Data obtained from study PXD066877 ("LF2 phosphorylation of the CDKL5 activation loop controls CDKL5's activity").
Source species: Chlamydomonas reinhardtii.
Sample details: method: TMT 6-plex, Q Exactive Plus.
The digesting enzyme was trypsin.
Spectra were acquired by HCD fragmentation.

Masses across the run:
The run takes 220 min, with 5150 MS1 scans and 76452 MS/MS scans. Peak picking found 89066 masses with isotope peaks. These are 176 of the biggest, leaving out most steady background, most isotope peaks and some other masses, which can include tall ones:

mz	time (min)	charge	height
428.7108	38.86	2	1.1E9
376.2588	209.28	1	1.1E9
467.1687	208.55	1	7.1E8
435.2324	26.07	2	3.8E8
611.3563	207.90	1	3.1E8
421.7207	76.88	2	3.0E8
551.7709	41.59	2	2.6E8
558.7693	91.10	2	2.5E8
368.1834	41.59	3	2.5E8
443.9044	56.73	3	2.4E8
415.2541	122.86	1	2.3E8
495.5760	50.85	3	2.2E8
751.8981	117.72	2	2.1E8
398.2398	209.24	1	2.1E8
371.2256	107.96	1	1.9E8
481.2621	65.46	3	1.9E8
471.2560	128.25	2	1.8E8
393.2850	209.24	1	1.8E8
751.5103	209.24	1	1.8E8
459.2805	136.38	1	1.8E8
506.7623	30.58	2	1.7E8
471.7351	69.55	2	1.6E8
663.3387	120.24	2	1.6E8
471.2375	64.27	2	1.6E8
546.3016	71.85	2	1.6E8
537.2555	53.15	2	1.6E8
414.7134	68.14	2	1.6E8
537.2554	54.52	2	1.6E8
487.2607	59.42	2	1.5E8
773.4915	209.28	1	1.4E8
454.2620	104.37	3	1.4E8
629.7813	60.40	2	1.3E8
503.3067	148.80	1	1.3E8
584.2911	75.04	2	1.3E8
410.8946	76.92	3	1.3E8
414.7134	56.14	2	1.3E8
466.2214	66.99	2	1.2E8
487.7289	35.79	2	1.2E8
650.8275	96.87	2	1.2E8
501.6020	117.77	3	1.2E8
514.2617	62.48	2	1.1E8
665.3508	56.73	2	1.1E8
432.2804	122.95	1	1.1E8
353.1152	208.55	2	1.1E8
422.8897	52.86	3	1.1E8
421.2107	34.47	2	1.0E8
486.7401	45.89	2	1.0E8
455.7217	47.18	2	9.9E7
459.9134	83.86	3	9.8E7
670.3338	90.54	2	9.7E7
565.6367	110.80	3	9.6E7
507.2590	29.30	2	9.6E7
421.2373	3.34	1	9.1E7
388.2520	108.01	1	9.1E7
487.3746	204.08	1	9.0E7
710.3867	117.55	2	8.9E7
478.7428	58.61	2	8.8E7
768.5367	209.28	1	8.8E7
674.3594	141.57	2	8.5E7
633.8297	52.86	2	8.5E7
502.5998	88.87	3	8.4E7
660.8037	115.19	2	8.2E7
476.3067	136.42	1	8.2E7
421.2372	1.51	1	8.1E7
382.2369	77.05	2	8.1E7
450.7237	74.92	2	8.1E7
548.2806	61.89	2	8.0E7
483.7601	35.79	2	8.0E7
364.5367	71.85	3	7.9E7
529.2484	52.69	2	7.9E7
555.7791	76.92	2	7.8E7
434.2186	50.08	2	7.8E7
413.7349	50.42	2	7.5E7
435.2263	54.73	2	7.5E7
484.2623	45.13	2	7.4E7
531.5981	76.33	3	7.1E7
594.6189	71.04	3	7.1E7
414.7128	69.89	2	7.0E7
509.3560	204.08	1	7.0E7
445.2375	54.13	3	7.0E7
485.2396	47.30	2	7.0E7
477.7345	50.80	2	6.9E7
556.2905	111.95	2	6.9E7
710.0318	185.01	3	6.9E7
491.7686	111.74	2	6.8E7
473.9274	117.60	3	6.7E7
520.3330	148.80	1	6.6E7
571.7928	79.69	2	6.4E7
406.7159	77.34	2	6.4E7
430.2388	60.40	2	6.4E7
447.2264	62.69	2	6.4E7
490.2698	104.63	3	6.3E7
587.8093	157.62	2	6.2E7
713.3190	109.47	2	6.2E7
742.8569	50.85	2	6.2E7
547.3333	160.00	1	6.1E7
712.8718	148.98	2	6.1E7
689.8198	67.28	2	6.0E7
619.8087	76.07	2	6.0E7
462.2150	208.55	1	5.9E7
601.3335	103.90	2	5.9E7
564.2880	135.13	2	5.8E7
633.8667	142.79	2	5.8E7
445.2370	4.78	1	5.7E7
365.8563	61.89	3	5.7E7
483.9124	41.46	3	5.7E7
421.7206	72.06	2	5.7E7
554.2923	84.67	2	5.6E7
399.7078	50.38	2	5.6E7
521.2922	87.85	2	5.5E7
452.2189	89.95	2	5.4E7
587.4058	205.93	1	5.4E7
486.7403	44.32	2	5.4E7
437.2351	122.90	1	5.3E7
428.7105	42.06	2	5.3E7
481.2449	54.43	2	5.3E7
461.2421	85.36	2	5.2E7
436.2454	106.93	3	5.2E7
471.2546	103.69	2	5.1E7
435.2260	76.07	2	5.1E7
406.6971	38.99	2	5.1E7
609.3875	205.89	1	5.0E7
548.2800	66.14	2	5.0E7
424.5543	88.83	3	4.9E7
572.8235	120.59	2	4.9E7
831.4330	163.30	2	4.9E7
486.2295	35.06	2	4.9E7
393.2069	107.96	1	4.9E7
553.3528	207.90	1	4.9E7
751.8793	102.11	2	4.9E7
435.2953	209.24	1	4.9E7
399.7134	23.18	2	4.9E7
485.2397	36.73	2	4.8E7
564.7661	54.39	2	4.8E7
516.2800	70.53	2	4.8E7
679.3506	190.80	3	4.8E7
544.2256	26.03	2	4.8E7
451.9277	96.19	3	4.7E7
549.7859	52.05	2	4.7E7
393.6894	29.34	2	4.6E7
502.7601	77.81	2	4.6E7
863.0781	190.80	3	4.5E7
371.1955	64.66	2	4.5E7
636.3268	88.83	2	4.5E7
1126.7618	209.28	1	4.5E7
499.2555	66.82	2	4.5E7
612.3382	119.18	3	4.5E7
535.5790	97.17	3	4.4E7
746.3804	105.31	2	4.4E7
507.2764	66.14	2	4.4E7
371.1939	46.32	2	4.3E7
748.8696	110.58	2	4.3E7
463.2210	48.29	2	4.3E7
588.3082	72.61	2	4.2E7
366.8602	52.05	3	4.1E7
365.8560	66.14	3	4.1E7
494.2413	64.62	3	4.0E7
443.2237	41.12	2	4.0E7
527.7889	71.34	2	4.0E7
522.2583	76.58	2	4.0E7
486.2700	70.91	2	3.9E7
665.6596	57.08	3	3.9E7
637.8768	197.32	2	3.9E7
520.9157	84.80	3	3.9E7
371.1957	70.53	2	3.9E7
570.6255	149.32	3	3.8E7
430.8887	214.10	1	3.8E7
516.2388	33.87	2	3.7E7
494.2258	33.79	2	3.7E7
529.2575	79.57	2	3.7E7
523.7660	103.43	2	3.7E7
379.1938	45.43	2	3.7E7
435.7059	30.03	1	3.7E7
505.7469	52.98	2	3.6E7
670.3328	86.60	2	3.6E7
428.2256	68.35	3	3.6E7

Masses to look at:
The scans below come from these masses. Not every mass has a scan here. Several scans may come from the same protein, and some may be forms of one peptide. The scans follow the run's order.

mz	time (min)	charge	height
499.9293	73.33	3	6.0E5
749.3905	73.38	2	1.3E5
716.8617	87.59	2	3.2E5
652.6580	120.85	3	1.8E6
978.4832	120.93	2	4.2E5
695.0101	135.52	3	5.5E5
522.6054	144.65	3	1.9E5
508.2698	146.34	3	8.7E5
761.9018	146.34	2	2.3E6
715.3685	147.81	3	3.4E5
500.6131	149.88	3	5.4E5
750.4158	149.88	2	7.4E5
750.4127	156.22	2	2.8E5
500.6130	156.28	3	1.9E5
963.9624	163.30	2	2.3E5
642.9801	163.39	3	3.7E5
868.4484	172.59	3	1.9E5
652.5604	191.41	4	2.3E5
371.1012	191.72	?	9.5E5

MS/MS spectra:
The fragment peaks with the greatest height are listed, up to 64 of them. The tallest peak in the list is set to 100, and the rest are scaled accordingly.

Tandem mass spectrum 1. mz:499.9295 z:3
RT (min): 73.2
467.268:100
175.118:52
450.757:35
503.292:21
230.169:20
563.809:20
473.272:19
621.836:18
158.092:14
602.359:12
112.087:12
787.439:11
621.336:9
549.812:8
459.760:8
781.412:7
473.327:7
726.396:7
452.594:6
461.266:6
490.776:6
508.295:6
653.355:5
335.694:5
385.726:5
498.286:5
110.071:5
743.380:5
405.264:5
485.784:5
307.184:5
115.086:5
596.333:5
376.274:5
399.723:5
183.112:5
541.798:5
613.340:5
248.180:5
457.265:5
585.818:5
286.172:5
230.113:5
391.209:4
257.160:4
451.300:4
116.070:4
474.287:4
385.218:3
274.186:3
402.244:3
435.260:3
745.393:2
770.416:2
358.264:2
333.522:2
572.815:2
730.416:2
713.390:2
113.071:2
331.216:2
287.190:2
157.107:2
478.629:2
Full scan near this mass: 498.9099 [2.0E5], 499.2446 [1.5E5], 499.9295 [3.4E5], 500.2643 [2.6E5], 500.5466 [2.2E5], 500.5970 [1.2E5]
Identified fragments:
175.118,y1 +R
274.186,y2 +V
402.244,y3 +Q
503.292,y4 +T
602.359,y5 +V
730.416,y6 +Q
787.439,y7 +G
331.216,b1 +(tmt)-T
157.107,y1-H2O
158.092,y1-NH3
257.160,y2-NH3
385.218,y3-NH3
713.390,y6-NH3
770.416,y7-NH3
307.184,b4-H3PO4^2
335.694,b5-H3PO4^2
399.723,b6-H3PO4^2
563.809,b9-H3PO4^2
613.340,b10-H3PO4^2
467.268,precursor-H3PO4^3
230.113,TQ internal
112.087,immonium R-NH3
230.169,cleaved tag
Best candidate: (tmt)-TGS(ph)RGQVTQVR, very likely; or (tmt)-T(ph)GSRGQVTQVR, long shot
The doubt is over which residue is modified.

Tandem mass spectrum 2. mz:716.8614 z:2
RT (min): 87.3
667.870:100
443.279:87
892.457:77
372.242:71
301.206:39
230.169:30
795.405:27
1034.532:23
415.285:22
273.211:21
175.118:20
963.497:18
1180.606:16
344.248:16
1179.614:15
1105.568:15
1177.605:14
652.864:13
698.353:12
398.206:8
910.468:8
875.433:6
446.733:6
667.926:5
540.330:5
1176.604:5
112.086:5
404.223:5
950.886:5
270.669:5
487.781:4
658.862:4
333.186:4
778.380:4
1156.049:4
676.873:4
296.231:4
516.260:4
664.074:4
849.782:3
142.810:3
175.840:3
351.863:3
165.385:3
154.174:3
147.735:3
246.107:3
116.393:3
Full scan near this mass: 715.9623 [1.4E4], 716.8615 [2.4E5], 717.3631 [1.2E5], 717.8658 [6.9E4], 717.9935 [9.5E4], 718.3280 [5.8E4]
Identified fragments:
175.118,y1 +R
333.186,y3 +AS
404.223,y4 +A
301.206,b1 +(tmt)-A
372.242,b2 +A
443.279,b3 +A
540.330,b4 +P
698.353,y8-H3PO4
795.405,y9-H3PO4
398.206,y9-H3PO4^2
892.457,y10-H3PO4
446.733,y10-H3PO4^2
963.497,y11-H3PO4
1034.532,y12-H3PO4
273.211,a1
344.248,a2
415.285,a3
667.870,precursor-H3PO4^2
112.086,immonium R-NH3
230.169,cleaved tag
Best candidate: (tmt)-AAAPPPAGS(ph)AASR, near certain

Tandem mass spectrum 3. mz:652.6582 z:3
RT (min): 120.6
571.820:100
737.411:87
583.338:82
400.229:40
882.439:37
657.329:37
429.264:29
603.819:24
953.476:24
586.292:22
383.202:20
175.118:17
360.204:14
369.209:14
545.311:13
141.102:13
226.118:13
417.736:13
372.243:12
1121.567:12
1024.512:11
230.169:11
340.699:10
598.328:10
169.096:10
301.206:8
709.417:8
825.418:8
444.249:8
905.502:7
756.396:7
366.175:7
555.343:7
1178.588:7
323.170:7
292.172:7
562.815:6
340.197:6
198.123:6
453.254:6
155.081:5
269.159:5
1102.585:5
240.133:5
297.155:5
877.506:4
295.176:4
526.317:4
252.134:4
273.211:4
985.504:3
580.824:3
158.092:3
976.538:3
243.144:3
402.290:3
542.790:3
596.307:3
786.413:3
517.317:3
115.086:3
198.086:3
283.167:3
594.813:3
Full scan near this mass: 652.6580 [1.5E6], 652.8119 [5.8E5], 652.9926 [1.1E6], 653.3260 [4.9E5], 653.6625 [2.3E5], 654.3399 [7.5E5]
Identified fragments:
175.118,y1 +R
400.229,y3 +PQ
586.292,y5 +GE
657.329,y6 +A
756.396,y7 +V
301.206,b1 +(tmt)-A
372.243,b2 +A
429.264,b3 +G
526.317,b4 +P
583.338,b5 +G
737.411,b7 +PG
905.502,b9 +PA
976.538,b10 +A
158.092,y1-NH3
383.202,y3-NH3
825.418,y8-H3PO4
882.439,y9-H3PO4
953.476,y10-H3PO4
1024.512,y11-H3PO4
1121.567,y12-H3PO4
1178.588,y13-H3PO4
1102.585,b12-H3PO4
273.211,a1
555.343,a5
709.417,a7
877.506,a9
141.102,PA-CO internal
155.081,GP internal
169.096,PA internal
198.123,PQ-CO internal
226.118,PQ internal
240.133,PAA internal
252.134,PGP internal
297.155,GPAA internal
323.170,PGPA internal
230.169,cleaved tag
Best candidate: (tmt)-AAGPGPGPAAGS(ph)VAGEPQR, near certain

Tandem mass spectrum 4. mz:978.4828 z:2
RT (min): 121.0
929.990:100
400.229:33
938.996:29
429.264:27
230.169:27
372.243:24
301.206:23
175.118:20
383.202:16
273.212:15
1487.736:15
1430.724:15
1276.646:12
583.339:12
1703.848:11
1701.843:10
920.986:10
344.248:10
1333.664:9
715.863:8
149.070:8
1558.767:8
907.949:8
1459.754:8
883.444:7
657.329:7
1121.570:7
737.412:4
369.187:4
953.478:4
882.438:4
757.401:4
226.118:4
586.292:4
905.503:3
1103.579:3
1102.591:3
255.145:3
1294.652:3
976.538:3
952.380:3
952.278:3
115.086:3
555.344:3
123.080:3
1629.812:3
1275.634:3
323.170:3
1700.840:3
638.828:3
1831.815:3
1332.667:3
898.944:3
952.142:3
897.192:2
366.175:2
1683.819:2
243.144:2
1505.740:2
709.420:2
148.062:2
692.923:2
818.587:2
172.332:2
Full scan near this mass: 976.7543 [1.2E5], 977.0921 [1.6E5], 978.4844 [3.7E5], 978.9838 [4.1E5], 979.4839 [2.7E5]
Same neutral mass as scan 3, at another charge and at about the same time. Recurring here: that scan's b5, b7, b9, b10, y1, y3, y5 and y6.
Identified fragments:
175.118,y1 +R
400.229,y3 +PQ
586.292,y5 +GE
657.329,y6 +A
301.206,b1 +(tmt)-A
372.243,b2 +A
429.264,b3 +G
583.339,b5 +PG
737.412,b7 +PG
905.503,b9 +PA
976.538,b10 +A
383.202,y3-NH3
882.438,y9-H3PO4
953.478,y10-H3PO4
1121.570,y12-H3PO4
1275.634,y14-H3PO4
1332.667,y15-H3PO4
273.212,a1
344.248,a2
555.344,a5
709.420,a7
226.118,AGP internal
323.170,PGPA internal
230.169,cleaved tag
Best candidate: (tmt)-AAGPGPGPAAGS(ph)VAGEPQR, near certain

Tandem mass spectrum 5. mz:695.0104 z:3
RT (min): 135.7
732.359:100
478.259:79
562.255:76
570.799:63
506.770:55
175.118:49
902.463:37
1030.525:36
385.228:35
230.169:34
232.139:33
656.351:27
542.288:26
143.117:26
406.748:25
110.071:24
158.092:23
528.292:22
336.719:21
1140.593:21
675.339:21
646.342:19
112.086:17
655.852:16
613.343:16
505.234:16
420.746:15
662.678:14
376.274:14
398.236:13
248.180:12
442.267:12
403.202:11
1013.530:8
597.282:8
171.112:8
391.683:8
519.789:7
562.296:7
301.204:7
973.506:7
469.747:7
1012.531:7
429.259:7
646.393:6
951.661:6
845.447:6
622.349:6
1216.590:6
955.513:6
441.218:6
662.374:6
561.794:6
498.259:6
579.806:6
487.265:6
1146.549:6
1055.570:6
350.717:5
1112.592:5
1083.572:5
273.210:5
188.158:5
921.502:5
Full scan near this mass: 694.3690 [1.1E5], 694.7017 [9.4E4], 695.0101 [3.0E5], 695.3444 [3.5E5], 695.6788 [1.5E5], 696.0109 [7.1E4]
Identified fragments:
175.118,y1 +R
232.139,y2 +G
505.234,y5 +GSE
562.255,y6 +G
675.339,y7 +L
732.359,y8 +G
845.447,y9 +L
902.463,y10 +G
973.506,y11 +A
1030.525,y12 +G
1216.590,y14 +AD
350.717,b5^2
158.092,y1-NH3
385.228,b6-H3PO4^2
420.746,b7-H3PO4^2
955.513,b8-H3PO4
478.259,b8-H3PO4^2
1012.531,b9-H3PO4
506.770,b9-H3PO4^2
1083.572,b10-H3PO4
542.288,b10-H3PO4^2
1140.593,b11-H3PO4
570.799,b11-H3PO4^2
655.852,b13-H3PO4^2
143.117,GL-CO internal
171.112,GL internal
112.086,immonium R-NH3
230.169,cleaved tag
1013.530,b9-H3PO4 iso1
Best candidate: (tmt)-RVSGAS(ph)ADGAGLGLGGSEGR, near certain

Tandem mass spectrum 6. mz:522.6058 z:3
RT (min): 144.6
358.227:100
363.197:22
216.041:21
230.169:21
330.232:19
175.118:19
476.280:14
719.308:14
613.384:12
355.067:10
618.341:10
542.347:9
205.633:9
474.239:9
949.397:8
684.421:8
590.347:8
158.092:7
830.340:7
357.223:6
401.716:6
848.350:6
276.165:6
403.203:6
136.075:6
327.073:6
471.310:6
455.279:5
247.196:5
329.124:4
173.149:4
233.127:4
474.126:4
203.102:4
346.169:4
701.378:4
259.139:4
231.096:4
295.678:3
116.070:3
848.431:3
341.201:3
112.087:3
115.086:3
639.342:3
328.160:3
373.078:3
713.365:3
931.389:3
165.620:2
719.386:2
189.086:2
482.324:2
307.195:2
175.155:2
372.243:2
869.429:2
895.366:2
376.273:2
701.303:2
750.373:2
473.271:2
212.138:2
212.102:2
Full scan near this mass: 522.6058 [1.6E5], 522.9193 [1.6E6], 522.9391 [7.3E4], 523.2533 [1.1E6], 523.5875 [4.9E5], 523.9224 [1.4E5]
Identified fragments:
175.118,y1 +R
403.203,y5
474.239,y6 +A
372.243,b2 +(tmt)-AA
471.310,b3 +V
542.347,b4 +A
613.384,b5 +A
684.421,b6 +A
158.092,y1-NH3
713.365,y9-H3PO4
112.087,immonium R-NH3
230.169,cleaved tag
Best candidate: (tmt)-AAVAAAAAS(ph)VAGGGGR, near certain

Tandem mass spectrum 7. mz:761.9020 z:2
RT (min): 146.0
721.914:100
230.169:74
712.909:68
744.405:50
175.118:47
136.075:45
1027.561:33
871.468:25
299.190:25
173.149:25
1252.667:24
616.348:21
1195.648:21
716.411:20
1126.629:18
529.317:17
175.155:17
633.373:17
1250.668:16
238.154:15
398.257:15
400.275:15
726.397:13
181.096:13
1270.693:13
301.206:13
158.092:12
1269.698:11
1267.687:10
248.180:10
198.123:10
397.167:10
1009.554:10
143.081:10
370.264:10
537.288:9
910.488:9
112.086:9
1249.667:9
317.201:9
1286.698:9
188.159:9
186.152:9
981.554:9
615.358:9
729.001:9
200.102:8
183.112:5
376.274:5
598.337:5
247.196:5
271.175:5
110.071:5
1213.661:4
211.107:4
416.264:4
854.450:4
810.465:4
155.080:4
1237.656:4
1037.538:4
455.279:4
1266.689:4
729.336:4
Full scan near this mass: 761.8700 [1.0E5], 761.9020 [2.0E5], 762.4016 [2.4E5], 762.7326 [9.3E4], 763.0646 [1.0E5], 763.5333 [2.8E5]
Identified fragments:
175.118,y1 +R
416.264,y3 +QL
615.358,y5 +AQ
871.468,y9
1027.561,y11 +GV
1126.629,y12 +V
397.167,b1 +(tmt)-S(ph)
158.092,y1-NH3
271.175,y2-NH3
854.450,y9-NH3
398.257,b2-H3PO4
455.279,b3-H3PO4
810.465,b8-H3PO4
1009.554,b10-H3PO4
712.909,precursor-H3PO4^2
200.102,GAA internal
112.086,immonium R-NH3
230.169,cleaved tag
Best candidate: (tmt)-S(ph)VGVGGAAAQQLR, near certain

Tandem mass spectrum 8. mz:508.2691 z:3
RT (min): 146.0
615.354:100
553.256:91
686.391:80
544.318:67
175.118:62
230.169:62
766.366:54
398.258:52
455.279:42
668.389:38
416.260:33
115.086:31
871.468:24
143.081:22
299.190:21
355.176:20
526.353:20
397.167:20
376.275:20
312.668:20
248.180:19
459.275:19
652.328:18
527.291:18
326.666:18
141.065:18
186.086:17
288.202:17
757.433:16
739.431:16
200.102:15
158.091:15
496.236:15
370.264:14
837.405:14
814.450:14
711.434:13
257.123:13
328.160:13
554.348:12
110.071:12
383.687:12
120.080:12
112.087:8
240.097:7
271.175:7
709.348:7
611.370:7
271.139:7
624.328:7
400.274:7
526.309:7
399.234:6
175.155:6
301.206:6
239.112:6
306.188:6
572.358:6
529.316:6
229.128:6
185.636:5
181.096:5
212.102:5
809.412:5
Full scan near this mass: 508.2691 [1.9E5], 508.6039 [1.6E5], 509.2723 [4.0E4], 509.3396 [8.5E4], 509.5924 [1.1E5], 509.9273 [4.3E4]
Same neutral mass as scan 7, in a different charge state and at about the same time. Shared peaks include scan 7's b1, y1, y3, y5 and y9.
Identified fragments:
175.118,y1 +R
288.202,y2 +L
416.260,y3 +Q
544.318,y4 +Q
615.354,y5 +A
686.391,y6 +A
757.433,y7 +A
814.450,y8 +G
871.468,y9 +G
397.167,b1 +(tmt)-S(ph)
496.236,b2 +V
553.256,b3 +G
652.328,b4 +V
709.348,b5 +G
766.366,b6 +G
837.405,b7 +A
158.091,y1-NH3
271.175,y2-NH3
399.234,y3-NH3
526.309,y4-H2O
527.291,y4-NH3
398.258,b2-H3PO4
455.279,b3-H3PO4
554.348,b4-H3PO4
611.370,b5-H3PO4
668.389,b6-H3PO4
739.431,b7-H3PO4
624.328,a4
809.412,a7
115.086,AA-CO internal
143.081,AA internal
186.086,GGA internal
200.102,AQ internal
229.128,QQ-CO internal
257.123,QQ internal
271.139,AAQ internal
328.160,AQQ internal
112.087,immonium R-NH3
230.169,cleaved tag
Best candidate: (tmt)-S(ph)VGVGGAAAQQLR, near certain

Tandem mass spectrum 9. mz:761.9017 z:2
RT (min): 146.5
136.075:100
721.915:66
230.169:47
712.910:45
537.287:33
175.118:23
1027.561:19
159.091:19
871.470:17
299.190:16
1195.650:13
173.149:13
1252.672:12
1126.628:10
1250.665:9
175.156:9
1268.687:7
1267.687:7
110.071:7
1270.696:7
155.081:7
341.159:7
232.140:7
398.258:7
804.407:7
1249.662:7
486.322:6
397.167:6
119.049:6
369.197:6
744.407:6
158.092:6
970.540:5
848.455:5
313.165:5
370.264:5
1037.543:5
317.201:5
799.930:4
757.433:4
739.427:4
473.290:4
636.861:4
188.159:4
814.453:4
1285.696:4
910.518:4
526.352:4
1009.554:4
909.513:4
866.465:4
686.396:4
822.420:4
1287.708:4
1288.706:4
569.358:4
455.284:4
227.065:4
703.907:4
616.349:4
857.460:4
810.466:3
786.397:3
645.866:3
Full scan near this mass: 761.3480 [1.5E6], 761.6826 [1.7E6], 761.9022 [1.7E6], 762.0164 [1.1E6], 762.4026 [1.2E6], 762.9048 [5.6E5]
The same precursor as scan 7. Shared peaks include scan 7's b1, y1, y9, y11 and y12.
Identified fragments:
175.118,y1 +R
686.396,y6
757.433,y7 +A
814.453,y8 +G
871.470,y9 +G
970.540,y10 +V
1027.561,y11 +G
1126.628,y12 +V
397.167,b1 +(tmt)-S(ph)
158.092,y1-NH3
398.258,b2-H3PO4
455.284,b3-H3PO4
739.427,b7-H3PO4
810.466,b8-H3PO4
1009.554,b10-H3PO4
712.910,precursor-H3PO4^2
230.169,cleaved tag
Best candidate: (tmt)-S(ph)VGVGGAAAQQLR, near certain

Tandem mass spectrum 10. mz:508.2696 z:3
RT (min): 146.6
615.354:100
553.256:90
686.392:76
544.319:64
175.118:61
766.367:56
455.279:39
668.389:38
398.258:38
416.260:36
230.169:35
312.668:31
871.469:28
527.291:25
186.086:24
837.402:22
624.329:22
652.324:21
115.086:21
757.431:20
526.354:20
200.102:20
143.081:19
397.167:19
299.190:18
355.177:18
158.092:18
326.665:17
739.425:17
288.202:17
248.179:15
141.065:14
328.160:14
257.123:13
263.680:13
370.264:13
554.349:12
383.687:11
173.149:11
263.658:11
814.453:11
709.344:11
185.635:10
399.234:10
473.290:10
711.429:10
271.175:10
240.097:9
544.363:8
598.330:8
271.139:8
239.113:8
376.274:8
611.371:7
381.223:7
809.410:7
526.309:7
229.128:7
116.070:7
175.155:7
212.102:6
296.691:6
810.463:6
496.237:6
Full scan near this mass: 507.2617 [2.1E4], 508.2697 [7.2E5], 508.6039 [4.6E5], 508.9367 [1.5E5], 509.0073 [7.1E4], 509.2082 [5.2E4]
The same precursor as scan 8. The peaks in common include that scan's y2, y3, y4, y5, y6, y7, y8 and y9.
Identified fragments:
175.118,y1 +R
288.202,y2 +L
416.260,y3 +Q
544.319,y4 +Q
615.354,y5 +A
686.392,y6 +A
757.431,y7 +A
814.453,y8 +G
871.469,y9 +G
397.167,b1 +(tmt)-S(ph)
496.237,b2 +V
553.256,b3 +G
652.324,b4 +V
709.344,b5 +G
766.367,b6 +G
837.402,b7 +A
158.092,y1-NH3
271.175,y2-NH3
399.234,y3-NH3
526.309,y4-H2O
527.291,y4-NH3
598.330,y5-NH3
398.258,b2-H3PO4
455.279,b3-H3PO4
554.349,b4-H3PO4
611.371,b5-H3PO4
668.389,b6-H3PO4
739.425,b7-H3PO4
810.463,b8-H3PO4
624.329,a4
809.410,a7
115.086,AA-CO internal
143.081,AA internal
186.086,GGA internal
200.102,AQ internal
229.128,QQ-CO internal
257.123,QQ internal
271.139,AAQ internal
328.160,AQQ internal
230.169,cleaved tag
Best candidate: (tmt)-S(ph)VGVGGAAAQQLR, near certain

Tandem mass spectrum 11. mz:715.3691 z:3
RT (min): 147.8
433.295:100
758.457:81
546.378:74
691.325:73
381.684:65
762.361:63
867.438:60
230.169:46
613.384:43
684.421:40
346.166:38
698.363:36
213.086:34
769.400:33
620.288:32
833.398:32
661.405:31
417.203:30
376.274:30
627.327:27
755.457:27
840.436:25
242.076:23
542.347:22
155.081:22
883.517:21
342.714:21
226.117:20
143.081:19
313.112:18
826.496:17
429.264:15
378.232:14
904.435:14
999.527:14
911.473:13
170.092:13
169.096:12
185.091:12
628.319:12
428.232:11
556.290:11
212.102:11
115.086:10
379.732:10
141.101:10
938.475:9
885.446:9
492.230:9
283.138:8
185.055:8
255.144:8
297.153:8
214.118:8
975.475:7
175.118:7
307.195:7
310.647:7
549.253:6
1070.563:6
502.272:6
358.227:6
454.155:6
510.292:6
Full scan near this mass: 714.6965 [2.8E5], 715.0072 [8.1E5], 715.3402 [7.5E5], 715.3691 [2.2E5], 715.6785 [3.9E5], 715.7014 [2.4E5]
Identified fragments:
175.118,y1 +R
502.272,y6
358.227,b2 +(tmt)-GA
429.264,b3 +A
542.347,b4 +L
613.384,b5 +A
684.421,b6 +A
755.457,b7 +A
826.496,b8 +A
883.517,b9 +G
628.319,y8-H3PO4
867.438,y11-H3PO4
938.475,y12-H3PO4
230.169,cleaved tag
Best candidate: (tmt)-GAALAAAAGPGAAPAAGS(ph)AAAGGR, near certain

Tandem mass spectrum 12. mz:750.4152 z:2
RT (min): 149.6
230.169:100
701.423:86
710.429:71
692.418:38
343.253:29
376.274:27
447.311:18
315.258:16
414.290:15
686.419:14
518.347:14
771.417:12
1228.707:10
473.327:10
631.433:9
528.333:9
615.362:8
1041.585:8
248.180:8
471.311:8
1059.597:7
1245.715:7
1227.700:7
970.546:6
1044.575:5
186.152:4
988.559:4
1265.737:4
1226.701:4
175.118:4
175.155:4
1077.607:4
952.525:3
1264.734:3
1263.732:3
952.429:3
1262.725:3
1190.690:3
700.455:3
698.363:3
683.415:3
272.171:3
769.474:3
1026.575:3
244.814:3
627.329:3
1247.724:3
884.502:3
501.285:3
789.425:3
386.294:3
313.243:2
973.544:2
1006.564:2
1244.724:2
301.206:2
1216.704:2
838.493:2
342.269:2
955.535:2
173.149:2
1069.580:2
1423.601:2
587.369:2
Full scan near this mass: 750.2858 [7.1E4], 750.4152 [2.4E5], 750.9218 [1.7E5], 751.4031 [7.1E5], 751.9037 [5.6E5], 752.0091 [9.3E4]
Identified fragments:
376.274,y1 +K(tmt)
447.311,y2 +A
518.347,y3 +A
631.433,y4 +L
343.253,b1 +(tmt)-L
414.290,b2 +A
471.311,b3 +G
528.333,b4 +G
615.362,b5 +S
700.455,y5-H3PO4
988.559,y9-H3PO4
1059.597,y10-H3PO4
771.417,b7-H3PO4
884.502,b8-H3PO4
955.535,b9-H3PO4
1026.575,b10-H3PO4
315.258,a1
386.294,a2
587.369,a5
701.423,precursor-H3PO4^2
230.169,cleaved tag
Best candidate: (tmt)-LAGGSSS(ph)LAAK(tmt), likely; or (tmt)-LAGGSS(ph)SLAAK(tmt), long shot
The doubt is over which residue is modified.

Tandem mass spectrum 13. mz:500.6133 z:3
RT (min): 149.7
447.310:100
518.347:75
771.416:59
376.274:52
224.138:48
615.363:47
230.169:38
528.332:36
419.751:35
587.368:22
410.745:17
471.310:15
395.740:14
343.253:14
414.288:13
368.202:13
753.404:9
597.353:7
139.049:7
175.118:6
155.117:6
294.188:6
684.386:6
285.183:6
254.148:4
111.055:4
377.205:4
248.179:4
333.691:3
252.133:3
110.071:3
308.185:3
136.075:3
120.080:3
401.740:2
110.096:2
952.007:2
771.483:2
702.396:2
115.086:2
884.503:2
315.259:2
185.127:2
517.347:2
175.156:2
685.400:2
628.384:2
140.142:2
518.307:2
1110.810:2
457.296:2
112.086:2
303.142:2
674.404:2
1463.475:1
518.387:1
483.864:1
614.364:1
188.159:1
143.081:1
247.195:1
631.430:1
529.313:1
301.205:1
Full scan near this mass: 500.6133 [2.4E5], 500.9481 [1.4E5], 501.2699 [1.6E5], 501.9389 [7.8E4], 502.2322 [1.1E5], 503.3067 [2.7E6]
Identified fragments:
376.274,y1 +K(tmt)
447.310,y2 +A
518.347,y3 +A
631.430,y4 +L
343.253,b1 +(tmt)-L
414.288,b2 +A
471.310,b3 +G
528.332,b4 +G
615.363,b5 +S
702.396,b6 +S
597.353,b5-H2O
684.386,b6-H2O
771.416,b7-H3PO4
884.503,b8-H3PO4
315.259,a1
587.368,a5
674.404,a6
115.086,AA-CO internal
143.081,AA internal
185.127,LA internal
230.169,cleaved tag
Best candidate: (tmt)-LAGGSSS(ph)LAAK(tmt), very likely

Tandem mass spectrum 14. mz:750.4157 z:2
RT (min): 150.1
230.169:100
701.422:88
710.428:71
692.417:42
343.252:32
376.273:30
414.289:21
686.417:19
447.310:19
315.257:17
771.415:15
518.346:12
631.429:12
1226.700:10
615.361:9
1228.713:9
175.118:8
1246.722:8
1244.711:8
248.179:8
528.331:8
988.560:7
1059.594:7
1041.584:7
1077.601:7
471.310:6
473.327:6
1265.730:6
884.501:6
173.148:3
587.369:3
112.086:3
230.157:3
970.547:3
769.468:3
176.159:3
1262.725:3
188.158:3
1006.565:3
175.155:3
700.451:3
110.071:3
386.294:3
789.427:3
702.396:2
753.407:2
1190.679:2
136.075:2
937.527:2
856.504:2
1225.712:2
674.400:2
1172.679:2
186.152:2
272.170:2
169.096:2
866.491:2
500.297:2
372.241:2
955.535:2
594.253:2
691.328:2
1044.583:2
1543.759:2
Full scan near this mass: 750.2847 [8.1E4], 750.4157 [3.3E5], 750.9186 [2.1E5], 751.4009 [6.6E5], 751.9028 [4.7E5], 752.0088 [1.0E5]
Same neutral mass as scan 13, at another charge and at about the same time. The peaks in common include that scan's b3, b4, b5, b6, y1, y2, y3 and y4.
Identified fragments:
376.273,y1 +K(tmt)
447.310,y2 +A
518.346,y3 +A
631.429,y4 +L
343.252,b1 +(tmt)-L
414.289,b2 +A
471.310,b3 +G
528.331,b4 +G
615.361,b5 +S
702.396,b6 +S
700.451,y5-H3PO4
988.560,y9-H3PO4
1059.594,y10-H3PO4
771.415,b7-H3PO4
884.501,b8-H3PO4
955.535,b9-H3PO4
315.257,a1
386.294,a2
587.369,a5
674.400,a6
701.422,precursor-H3PO4^2
230.169,cleaved tag
Best candidate: (tmt)-LAGGSSS(ph)LAAK(tmt), near certain

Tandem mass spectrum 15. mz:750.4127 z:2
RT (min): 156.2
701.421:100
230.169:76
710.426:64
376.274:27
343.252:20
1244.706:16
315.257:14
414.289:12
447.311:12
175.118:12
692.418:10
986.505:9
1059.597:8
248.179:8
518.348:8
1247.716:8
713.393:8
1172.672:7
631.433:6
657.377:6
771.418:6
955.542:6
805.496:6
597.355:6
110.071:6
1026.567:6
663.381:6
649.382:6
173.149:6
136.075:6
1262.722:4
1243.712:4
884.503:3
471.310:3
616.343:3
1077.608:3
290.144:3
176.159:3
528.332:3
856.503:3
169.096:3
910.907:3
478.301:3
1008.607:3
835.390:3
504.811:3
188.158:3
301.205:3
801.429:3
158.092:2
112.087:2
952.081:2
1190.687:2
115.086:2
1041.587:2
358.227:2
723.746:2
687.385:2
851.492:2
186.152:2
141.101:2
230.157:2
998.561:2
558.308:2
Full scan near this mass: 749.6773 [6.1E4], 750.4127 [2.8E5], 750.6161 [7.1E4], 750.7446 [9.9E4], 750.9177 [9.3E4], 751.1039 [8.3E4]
Same precursor as scan 14, but 6 min later. A modification may sit on another residue here, which would move the fragments between the two sites. Shared peaks include that scan's b1, b2, b3, b4, y1, y2, y3 and y4.
Identified fragments:
376.274,y1 +K(tmt)
447.311,y2 +A
518.348,y3 +A
631.433,y4 +L
805.496,y6 +SS
343.252,b1 +(tmt)-L
414.289,b2 +A
471.310,b3 +G
528.332,b4 +G
1059.597,y10-H3PO4
597.355,b5-H3PO4
771.418,b7-H3PO4
884.503,b8-H3PO4
955.542,b9-H3PO4
1026.567,b10-H3PO4
315.257,a1
701.421,precursor-H3PO4^2
230.169,cleaved tag
Best candidate: (tmt)-LAGGS(ph)SSLAAK(tmt), very likely

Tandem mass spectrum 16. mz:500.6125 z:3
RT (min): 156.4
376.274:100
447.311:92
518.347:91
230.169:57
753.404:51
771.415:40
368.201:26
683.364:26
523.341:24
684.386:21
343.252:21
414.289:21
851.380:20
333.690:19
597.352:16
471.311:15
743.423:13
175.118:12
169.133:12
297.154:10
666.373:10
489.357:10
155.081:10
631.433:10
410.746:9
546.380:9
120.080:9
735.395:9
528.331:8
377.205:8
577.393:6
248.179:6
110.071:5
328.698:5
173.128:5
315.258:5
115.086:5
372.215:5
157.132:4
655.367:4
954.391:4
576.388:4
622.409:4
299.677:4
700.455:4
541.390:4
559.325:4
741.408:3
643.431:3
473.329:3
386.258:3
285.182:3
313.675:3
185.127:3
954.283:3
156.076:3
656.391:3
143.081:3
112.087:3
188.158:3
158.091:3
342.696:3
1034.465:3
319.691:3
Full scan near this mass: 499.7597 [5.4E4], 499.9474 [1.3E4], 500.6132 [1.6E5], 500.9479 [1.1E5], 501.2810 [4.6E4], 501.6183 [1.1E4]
The same neutral mass as scan 14, at another charge, but 6 min later. A modification may sit on another residue here, which would move the fragments between the two sites. Shared peaks include scan 14's b1, b2, b3, b4, y1, y2, y3 and y4.
Identified fragments:
376.274,y1 +K(tmt)
447.311,y2 +A
518.347,y3 +A
631.433,y4 +L
343.252,b1 +(tmt)-L
414.289,b2 +A
471.311,b3 +G
528.331,b4 +G
700.455,y5-H2O
597.352,b5-H3PO4
684.386,b6-H3PO4
771.415,b7-H3PO4
851.380,b7-H2O
315.258,a1
115.086,AA-CO internal
143.081,AA internal
157.132,LA-CO internal
185.127,LA internal
230.169,cleaved tag
Best candidate: (tmt)-LAGGS(ph)SSLAAK(tmt), very likely; or (tmt)-LAGGSS(ph)SLAAK(tmt), long shot
The doubt is over which residue is modified.

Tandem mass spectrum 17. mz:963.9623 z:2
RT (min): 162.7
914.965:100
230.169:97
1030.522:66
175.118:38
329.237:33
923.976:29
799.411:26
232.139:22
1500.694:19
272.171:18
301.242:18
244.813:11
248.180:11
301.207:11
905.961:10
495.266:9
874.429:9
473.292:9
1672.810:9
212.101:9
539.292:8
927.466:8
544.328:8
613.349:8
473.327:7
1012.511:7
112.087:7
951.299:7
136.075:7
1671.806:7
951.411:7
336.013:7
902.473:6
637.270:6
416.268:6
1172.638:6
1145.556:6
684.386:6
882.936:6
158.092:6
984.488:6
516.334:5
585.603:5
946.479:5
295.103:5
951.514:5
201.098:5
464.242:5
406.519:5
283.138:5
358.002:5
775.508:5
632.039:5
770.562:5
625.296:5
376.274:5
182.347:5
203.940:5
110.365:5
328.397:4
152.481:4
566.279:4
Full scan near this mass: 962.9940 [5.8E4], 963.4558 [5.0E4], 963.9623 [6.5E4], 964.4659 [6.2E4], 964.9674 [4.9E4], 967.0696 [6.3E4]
Against scan 5, this peptide measures about 156.10 Da lighter. Recurring here: scan 5's y1, y2, y10 and y12.
Identified fragments:
175.118,y1 +R
232.139,y2 +G
902.473,y10
1030.522,y12 +GA
1145.556,y13 +D
329.237,b1 +(tmt)-V
416.268,b2 +S
473.292,b3 +G
544.328,b4 +A
158.092,y1-NH3
1012.511,y12-H2O
1500.694,y18-H3PO4
613.349,b5-H3PO4
684.386,b6-H3PO4
799.411,b7-H3PO4
927.466,b9-H3PO4
984.488,b10-H3PO4
301.242,a1
516.334,a4
914.965,precursor-H3PO4^2
112.087,immonium R-NH3
230.169,cleaved tag
Best candidate: (tmt)-VSGAS(ph)ADGAGLGLGGSEGR, near certain

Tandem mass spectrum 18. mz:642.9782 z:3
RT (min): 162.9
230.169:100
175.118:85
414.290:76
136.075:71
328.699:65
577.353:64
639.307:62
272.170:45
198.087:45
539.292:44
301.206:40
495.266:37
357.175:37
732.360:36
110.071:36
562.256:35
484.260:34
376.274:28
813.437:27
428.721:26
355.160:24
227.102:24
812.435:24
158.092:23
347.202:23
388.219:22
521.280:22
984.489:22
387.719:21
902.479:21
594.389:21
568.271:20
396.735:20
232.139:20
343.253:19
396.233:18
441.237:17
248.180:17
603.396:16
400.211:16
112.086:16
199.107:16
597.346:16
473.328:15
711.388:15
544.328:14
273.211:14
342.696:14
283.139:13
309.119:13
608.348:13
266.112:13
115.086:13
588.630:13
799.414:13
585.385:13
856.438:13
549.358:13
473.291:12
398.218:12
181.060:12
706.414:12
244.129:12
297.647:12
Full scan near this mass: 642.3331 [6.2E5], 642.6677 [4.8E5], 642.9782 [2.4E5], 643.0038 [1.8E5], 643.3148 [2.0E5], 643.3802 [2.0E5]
Same neutral mass as scan 17, in a different charge state and at about the same time. Recurring here: that scan's b3, b4, y1 and y2.
Identified fragments:
175.118,y1 +R
232.139,y2 +G
562.256,y6
732.360,y8 +GL
473.291,b3 +(tmt)-VSG
544.328,b4 +A
158.092,y1-NH3
799.414,b7-H3PO4
856.438,b8-H3PO4
984.489,b10-H3PO4
112.086,immonium R-NH3
230.169,cleaved tag
Best candidate: (tmt)-VSGAS(ph)ADGAGLGLGGSEGR, near certain

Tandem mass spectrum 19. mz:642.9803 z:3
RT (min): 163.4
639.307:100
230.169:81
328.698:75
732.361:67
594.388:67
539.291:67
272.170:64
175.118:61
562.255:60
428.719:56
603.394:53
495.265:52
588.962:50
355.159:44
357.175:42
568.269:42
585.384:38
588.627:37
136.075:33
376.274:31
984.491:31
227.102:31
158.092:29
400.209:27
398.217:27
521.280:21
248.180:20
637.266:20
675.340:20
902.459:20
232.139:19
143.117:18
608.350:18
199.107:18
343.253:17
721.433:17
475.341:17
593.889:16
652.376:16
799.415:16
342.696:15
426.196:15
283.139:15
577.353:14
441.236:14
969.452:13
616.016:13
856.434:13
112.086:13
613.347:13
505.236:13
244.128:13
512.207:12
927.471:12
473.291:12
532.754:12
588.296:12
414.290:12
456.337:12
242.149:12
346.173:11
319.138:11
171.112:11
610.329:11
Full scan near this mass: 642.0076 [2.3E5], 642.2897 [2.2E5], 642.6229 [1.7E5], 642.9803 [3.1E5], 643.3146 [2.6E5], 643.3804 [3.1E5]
Same precursor as scan 18. Recurring here: that scan's b3, y1, y2, y6 and y8.
Identified fragments:
175.118,y1 +R
232.139,y2 +G
505.236,y5 +GSE
562.255,y6 +G
675.340,y7 +L
732.361,y8 +G
902.459,y10 +GL
473.291,b3 +(tmt)-VSG
158.092,y1-NH3
613.347,b5-H3PO4
799.415,b7-H3PO4
856.434,b8-H3PO4
927.471,b9-H3PO4
984.491,b10-H3PO4
242.149,AGL internal
112.086,immonium R-NH3
230.169,cleaved tag
Best candidate: (tmt)-VSGAS(ph)ADGAGLGLGGSEGR, very likely

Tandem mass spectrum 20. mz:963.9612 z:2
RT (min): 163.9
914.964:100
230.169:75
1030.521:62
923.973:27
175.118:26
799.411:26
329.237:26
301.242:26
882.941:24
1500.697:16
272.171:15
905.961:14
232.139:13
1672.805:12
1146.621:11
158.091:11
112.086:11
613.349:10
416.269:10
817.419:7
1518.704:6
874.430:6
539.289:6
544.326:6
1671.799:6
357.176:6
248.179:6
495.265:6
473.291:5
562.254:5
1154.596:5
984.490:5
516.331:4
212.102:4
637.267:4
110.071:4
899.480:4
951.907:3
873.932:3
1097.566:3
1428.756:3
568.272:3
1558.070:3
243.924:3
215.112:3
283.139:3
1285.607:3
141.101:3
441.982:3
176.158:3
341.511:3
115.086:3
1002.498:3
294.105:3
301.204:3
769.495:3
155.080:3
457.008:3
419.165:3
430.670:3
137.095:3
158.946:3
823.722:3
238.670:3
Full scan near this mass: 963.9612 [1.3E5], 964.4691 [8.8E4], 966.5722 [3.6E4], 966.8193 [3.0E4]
Same precursor as scan 17. Recurring here: that scan's b1, b2, b3, b4, y1, y2 and y12.
Identified fragments:
175.118,y1 +R
232.139,y2 +G
562.254,y6
1030.521,y12
329.237,b1 +(tmt)-V
416.269,b2 +S
473.291,b3 +G
544.326,b4 +A
158.091,y1-NH3
215.112,y2-NH3
1285.607,y15-H3PO4
1500.697,y18-H3PO4
613.349,b5-H3PO4
799.411,b7-H3PO4
984.490,b10-H3PO4
1097.566,b11-H3PO4
1154.596,b12-H3PO4
301.242,a1
516.331,a4
914.964,precursor-H3PO4^2
112.086,immonium R-NH3
230.169,cleaved tag
Best candidate: (tmt)-VSGAS(ph)ADGAGLGLGGSEGR, near certain

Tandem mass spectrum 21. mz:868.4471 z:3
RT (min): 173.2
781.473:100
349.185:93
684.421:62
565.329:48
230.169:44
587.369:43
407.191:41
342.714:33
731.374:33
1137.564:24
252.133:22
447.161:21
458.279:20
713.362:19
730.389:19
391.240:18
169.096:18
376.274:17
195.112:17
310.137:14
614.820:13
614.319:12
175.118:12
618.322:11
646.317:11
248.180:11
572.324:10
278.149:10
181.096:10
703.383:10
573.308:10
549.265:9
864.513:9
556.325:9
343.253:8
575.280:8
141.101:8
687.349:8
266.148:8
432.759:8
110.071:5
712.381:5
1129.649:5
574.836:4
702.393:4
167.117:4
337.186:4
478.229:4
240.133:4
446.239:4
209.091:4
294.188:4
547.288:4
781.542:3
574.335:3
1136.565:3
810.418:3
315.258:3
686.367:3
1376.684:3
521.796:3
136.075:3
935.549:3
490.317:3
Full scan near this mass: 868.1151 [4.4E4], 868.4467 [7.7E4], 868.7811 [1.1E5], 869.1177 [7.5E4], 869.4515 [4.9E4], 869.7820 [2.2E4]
Identified fragments: no ion series assigned
Best candidate: not identified

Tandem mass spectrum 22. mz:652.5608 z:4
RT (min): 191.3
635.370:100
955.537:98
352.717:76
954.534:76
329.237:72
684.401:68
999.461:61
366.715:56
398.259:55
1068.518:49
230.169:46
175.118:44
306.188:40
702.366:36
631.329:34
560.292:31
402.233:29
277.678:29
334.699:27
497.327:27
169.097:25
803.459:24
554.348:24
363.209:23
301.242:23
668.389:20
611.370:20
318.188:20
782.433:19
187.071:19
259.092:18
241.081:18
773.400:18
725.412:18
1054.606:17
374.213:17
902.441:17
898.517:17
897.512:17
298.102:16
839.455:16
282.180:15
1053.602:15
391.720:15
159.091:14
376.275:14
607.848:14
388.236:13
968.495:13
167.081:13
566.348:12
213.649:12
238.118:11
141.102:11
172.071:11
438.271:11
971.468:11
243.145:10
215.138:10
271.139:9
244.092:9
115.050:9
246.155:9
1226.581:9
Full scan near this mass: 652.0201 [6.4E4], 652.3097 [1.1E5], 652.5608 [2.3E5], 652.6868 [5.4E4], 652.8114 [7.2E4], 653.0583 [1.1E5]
Identified fragments:
175.118,y1 +R
246.155,y2 +A
374.213,y3 +Q
560.292,y4 +W
631.329,y5 +A
702.366,y6 +A
773.400,y7 +A
902.441,y8 +E
329.237,b1 +(tmt)-V
497.327,b3 +PA
554.348,b4 +G
611.370,b5 +G
668.389,b6 +G
725.412,b7 +G
782.433,b8 +G
839.455,b9 +G
968.495,b10 +E
1226.581,b12 +EE
971.468,y9-H3PO4
1068.518,y10-H3PO4
301.242,a1
172.071,GGG internal
244.092,GGE internal
159.091,immonium W
230.169,cleaved tag
Best candidate: (tmt)-VPAGGGGGGEEELTPS(ph)EAAAWQAR as its M+1 isotope, very likely

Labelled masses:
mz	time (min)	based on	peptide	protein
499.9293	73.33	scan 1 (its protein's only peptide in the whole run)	(tmt)-TGS(ph)RGQVTQVR (site uncertain)	40S ribosomal protein S28 (A0A2K3D2K9) (rests on one peptide)
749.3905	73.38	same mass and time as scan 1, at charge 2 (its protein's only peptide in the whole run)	(tmt)-TGS(ph)RGQVTQVR (site uncertain)	40S ribosomal protein S28 (A0A2K3D2K9) (rests on one peptide)
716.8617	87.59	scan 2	(tmt)-AAAPPPAGS(ph)AASR	Uncharacterized protein (A0A2K3CZ20)
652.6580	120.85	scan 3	(tmt)-AAGPGPGPAAGS(ph)VAGEPQR	Uncharacterized protein (A0A2K3CZ20)
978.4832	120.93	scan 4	(tmt)-AAGPGPGPAAGS(ph)VAGEPQR	Uncharacterized protein (A0A2K3CZ20)
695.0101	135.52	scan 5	(tmt)-RVSGAS(ph)ADGAGLGLGGSEGR	Uncharacterized protein (A0A2K3CZ20)
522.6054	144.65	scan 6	(tmt)-AAVAAAAAS(ph)VAGGGGR	Uncharacterized protein (A0A2K3CZ20)
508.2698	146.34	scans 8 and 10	(tmt)-S(ph)VGVGGAAAQQLR	Uncharacterized protein (A0A2K3CZ20)
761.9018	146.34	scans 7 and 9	(tmt)-S(ph)VGVGGAAAQQLR	Uncharacterized protein (A0A2K3CZ20)
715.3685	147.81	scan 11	(tmt)-GAALAAAAGPGAAPAAGS(ph)AAAGGR	Uncharacterized protein (A0A2K3CZ20)
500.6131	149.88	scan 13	(tmt)-LAGGSSS(ph)LAAK(tmt)	Uncharacterized protein (A0A2K3CZ20)
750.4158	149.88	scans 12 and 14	(tmt)-LAGGSSS(ph)LAAK(tmt)	Uncharacterized protein (A0A2K3CZ20)
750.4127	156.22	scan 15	(tmt)-LAGGS(ph)SSLAAK(tmt)	Uncharacterized protein (A0A2K3CZ20)
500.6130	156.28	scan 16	(tmt)-LAGGS(ph)SSLAAK(tmt) (site uncertain)	Uncharacterized protein (A0A2K3CZ20)
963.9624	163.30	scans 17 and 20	(tmt)-VSGAS(ph)ADGAGLGLGGSEGR	Uncharacterized protein (A0A2K3CZ20)
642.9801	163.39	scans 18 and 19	(tmt)-VSGAS(ph)ADGAGLGLGGSEGR	Uncharacterized protein (A0A2K3CZ20)
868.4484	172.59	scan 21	unlabelled	-
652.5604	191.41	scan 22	(tmt)-VPAGGGGGGEEELTPS(ph)EAAAWQAR as its M+1 isotope	Uncharacterized protein (A0A2K3CZ20)
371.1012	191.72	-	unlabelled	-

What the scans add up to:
- Scans 2, 3, 4, 5, 6, 7, 8, 9, 10, 11, 12, 13, 14, 15, 16, 17, 18, 19, 20 and 22: 9 peptides of Uncharacterized protein (CHLRE_13g563006v5, A0A2K3CZ20). These scans cover residues 53-65, 76-99, 101-120, 147-159, 312-330, 556-579, 618-628 and 637-652 of its 710 residues.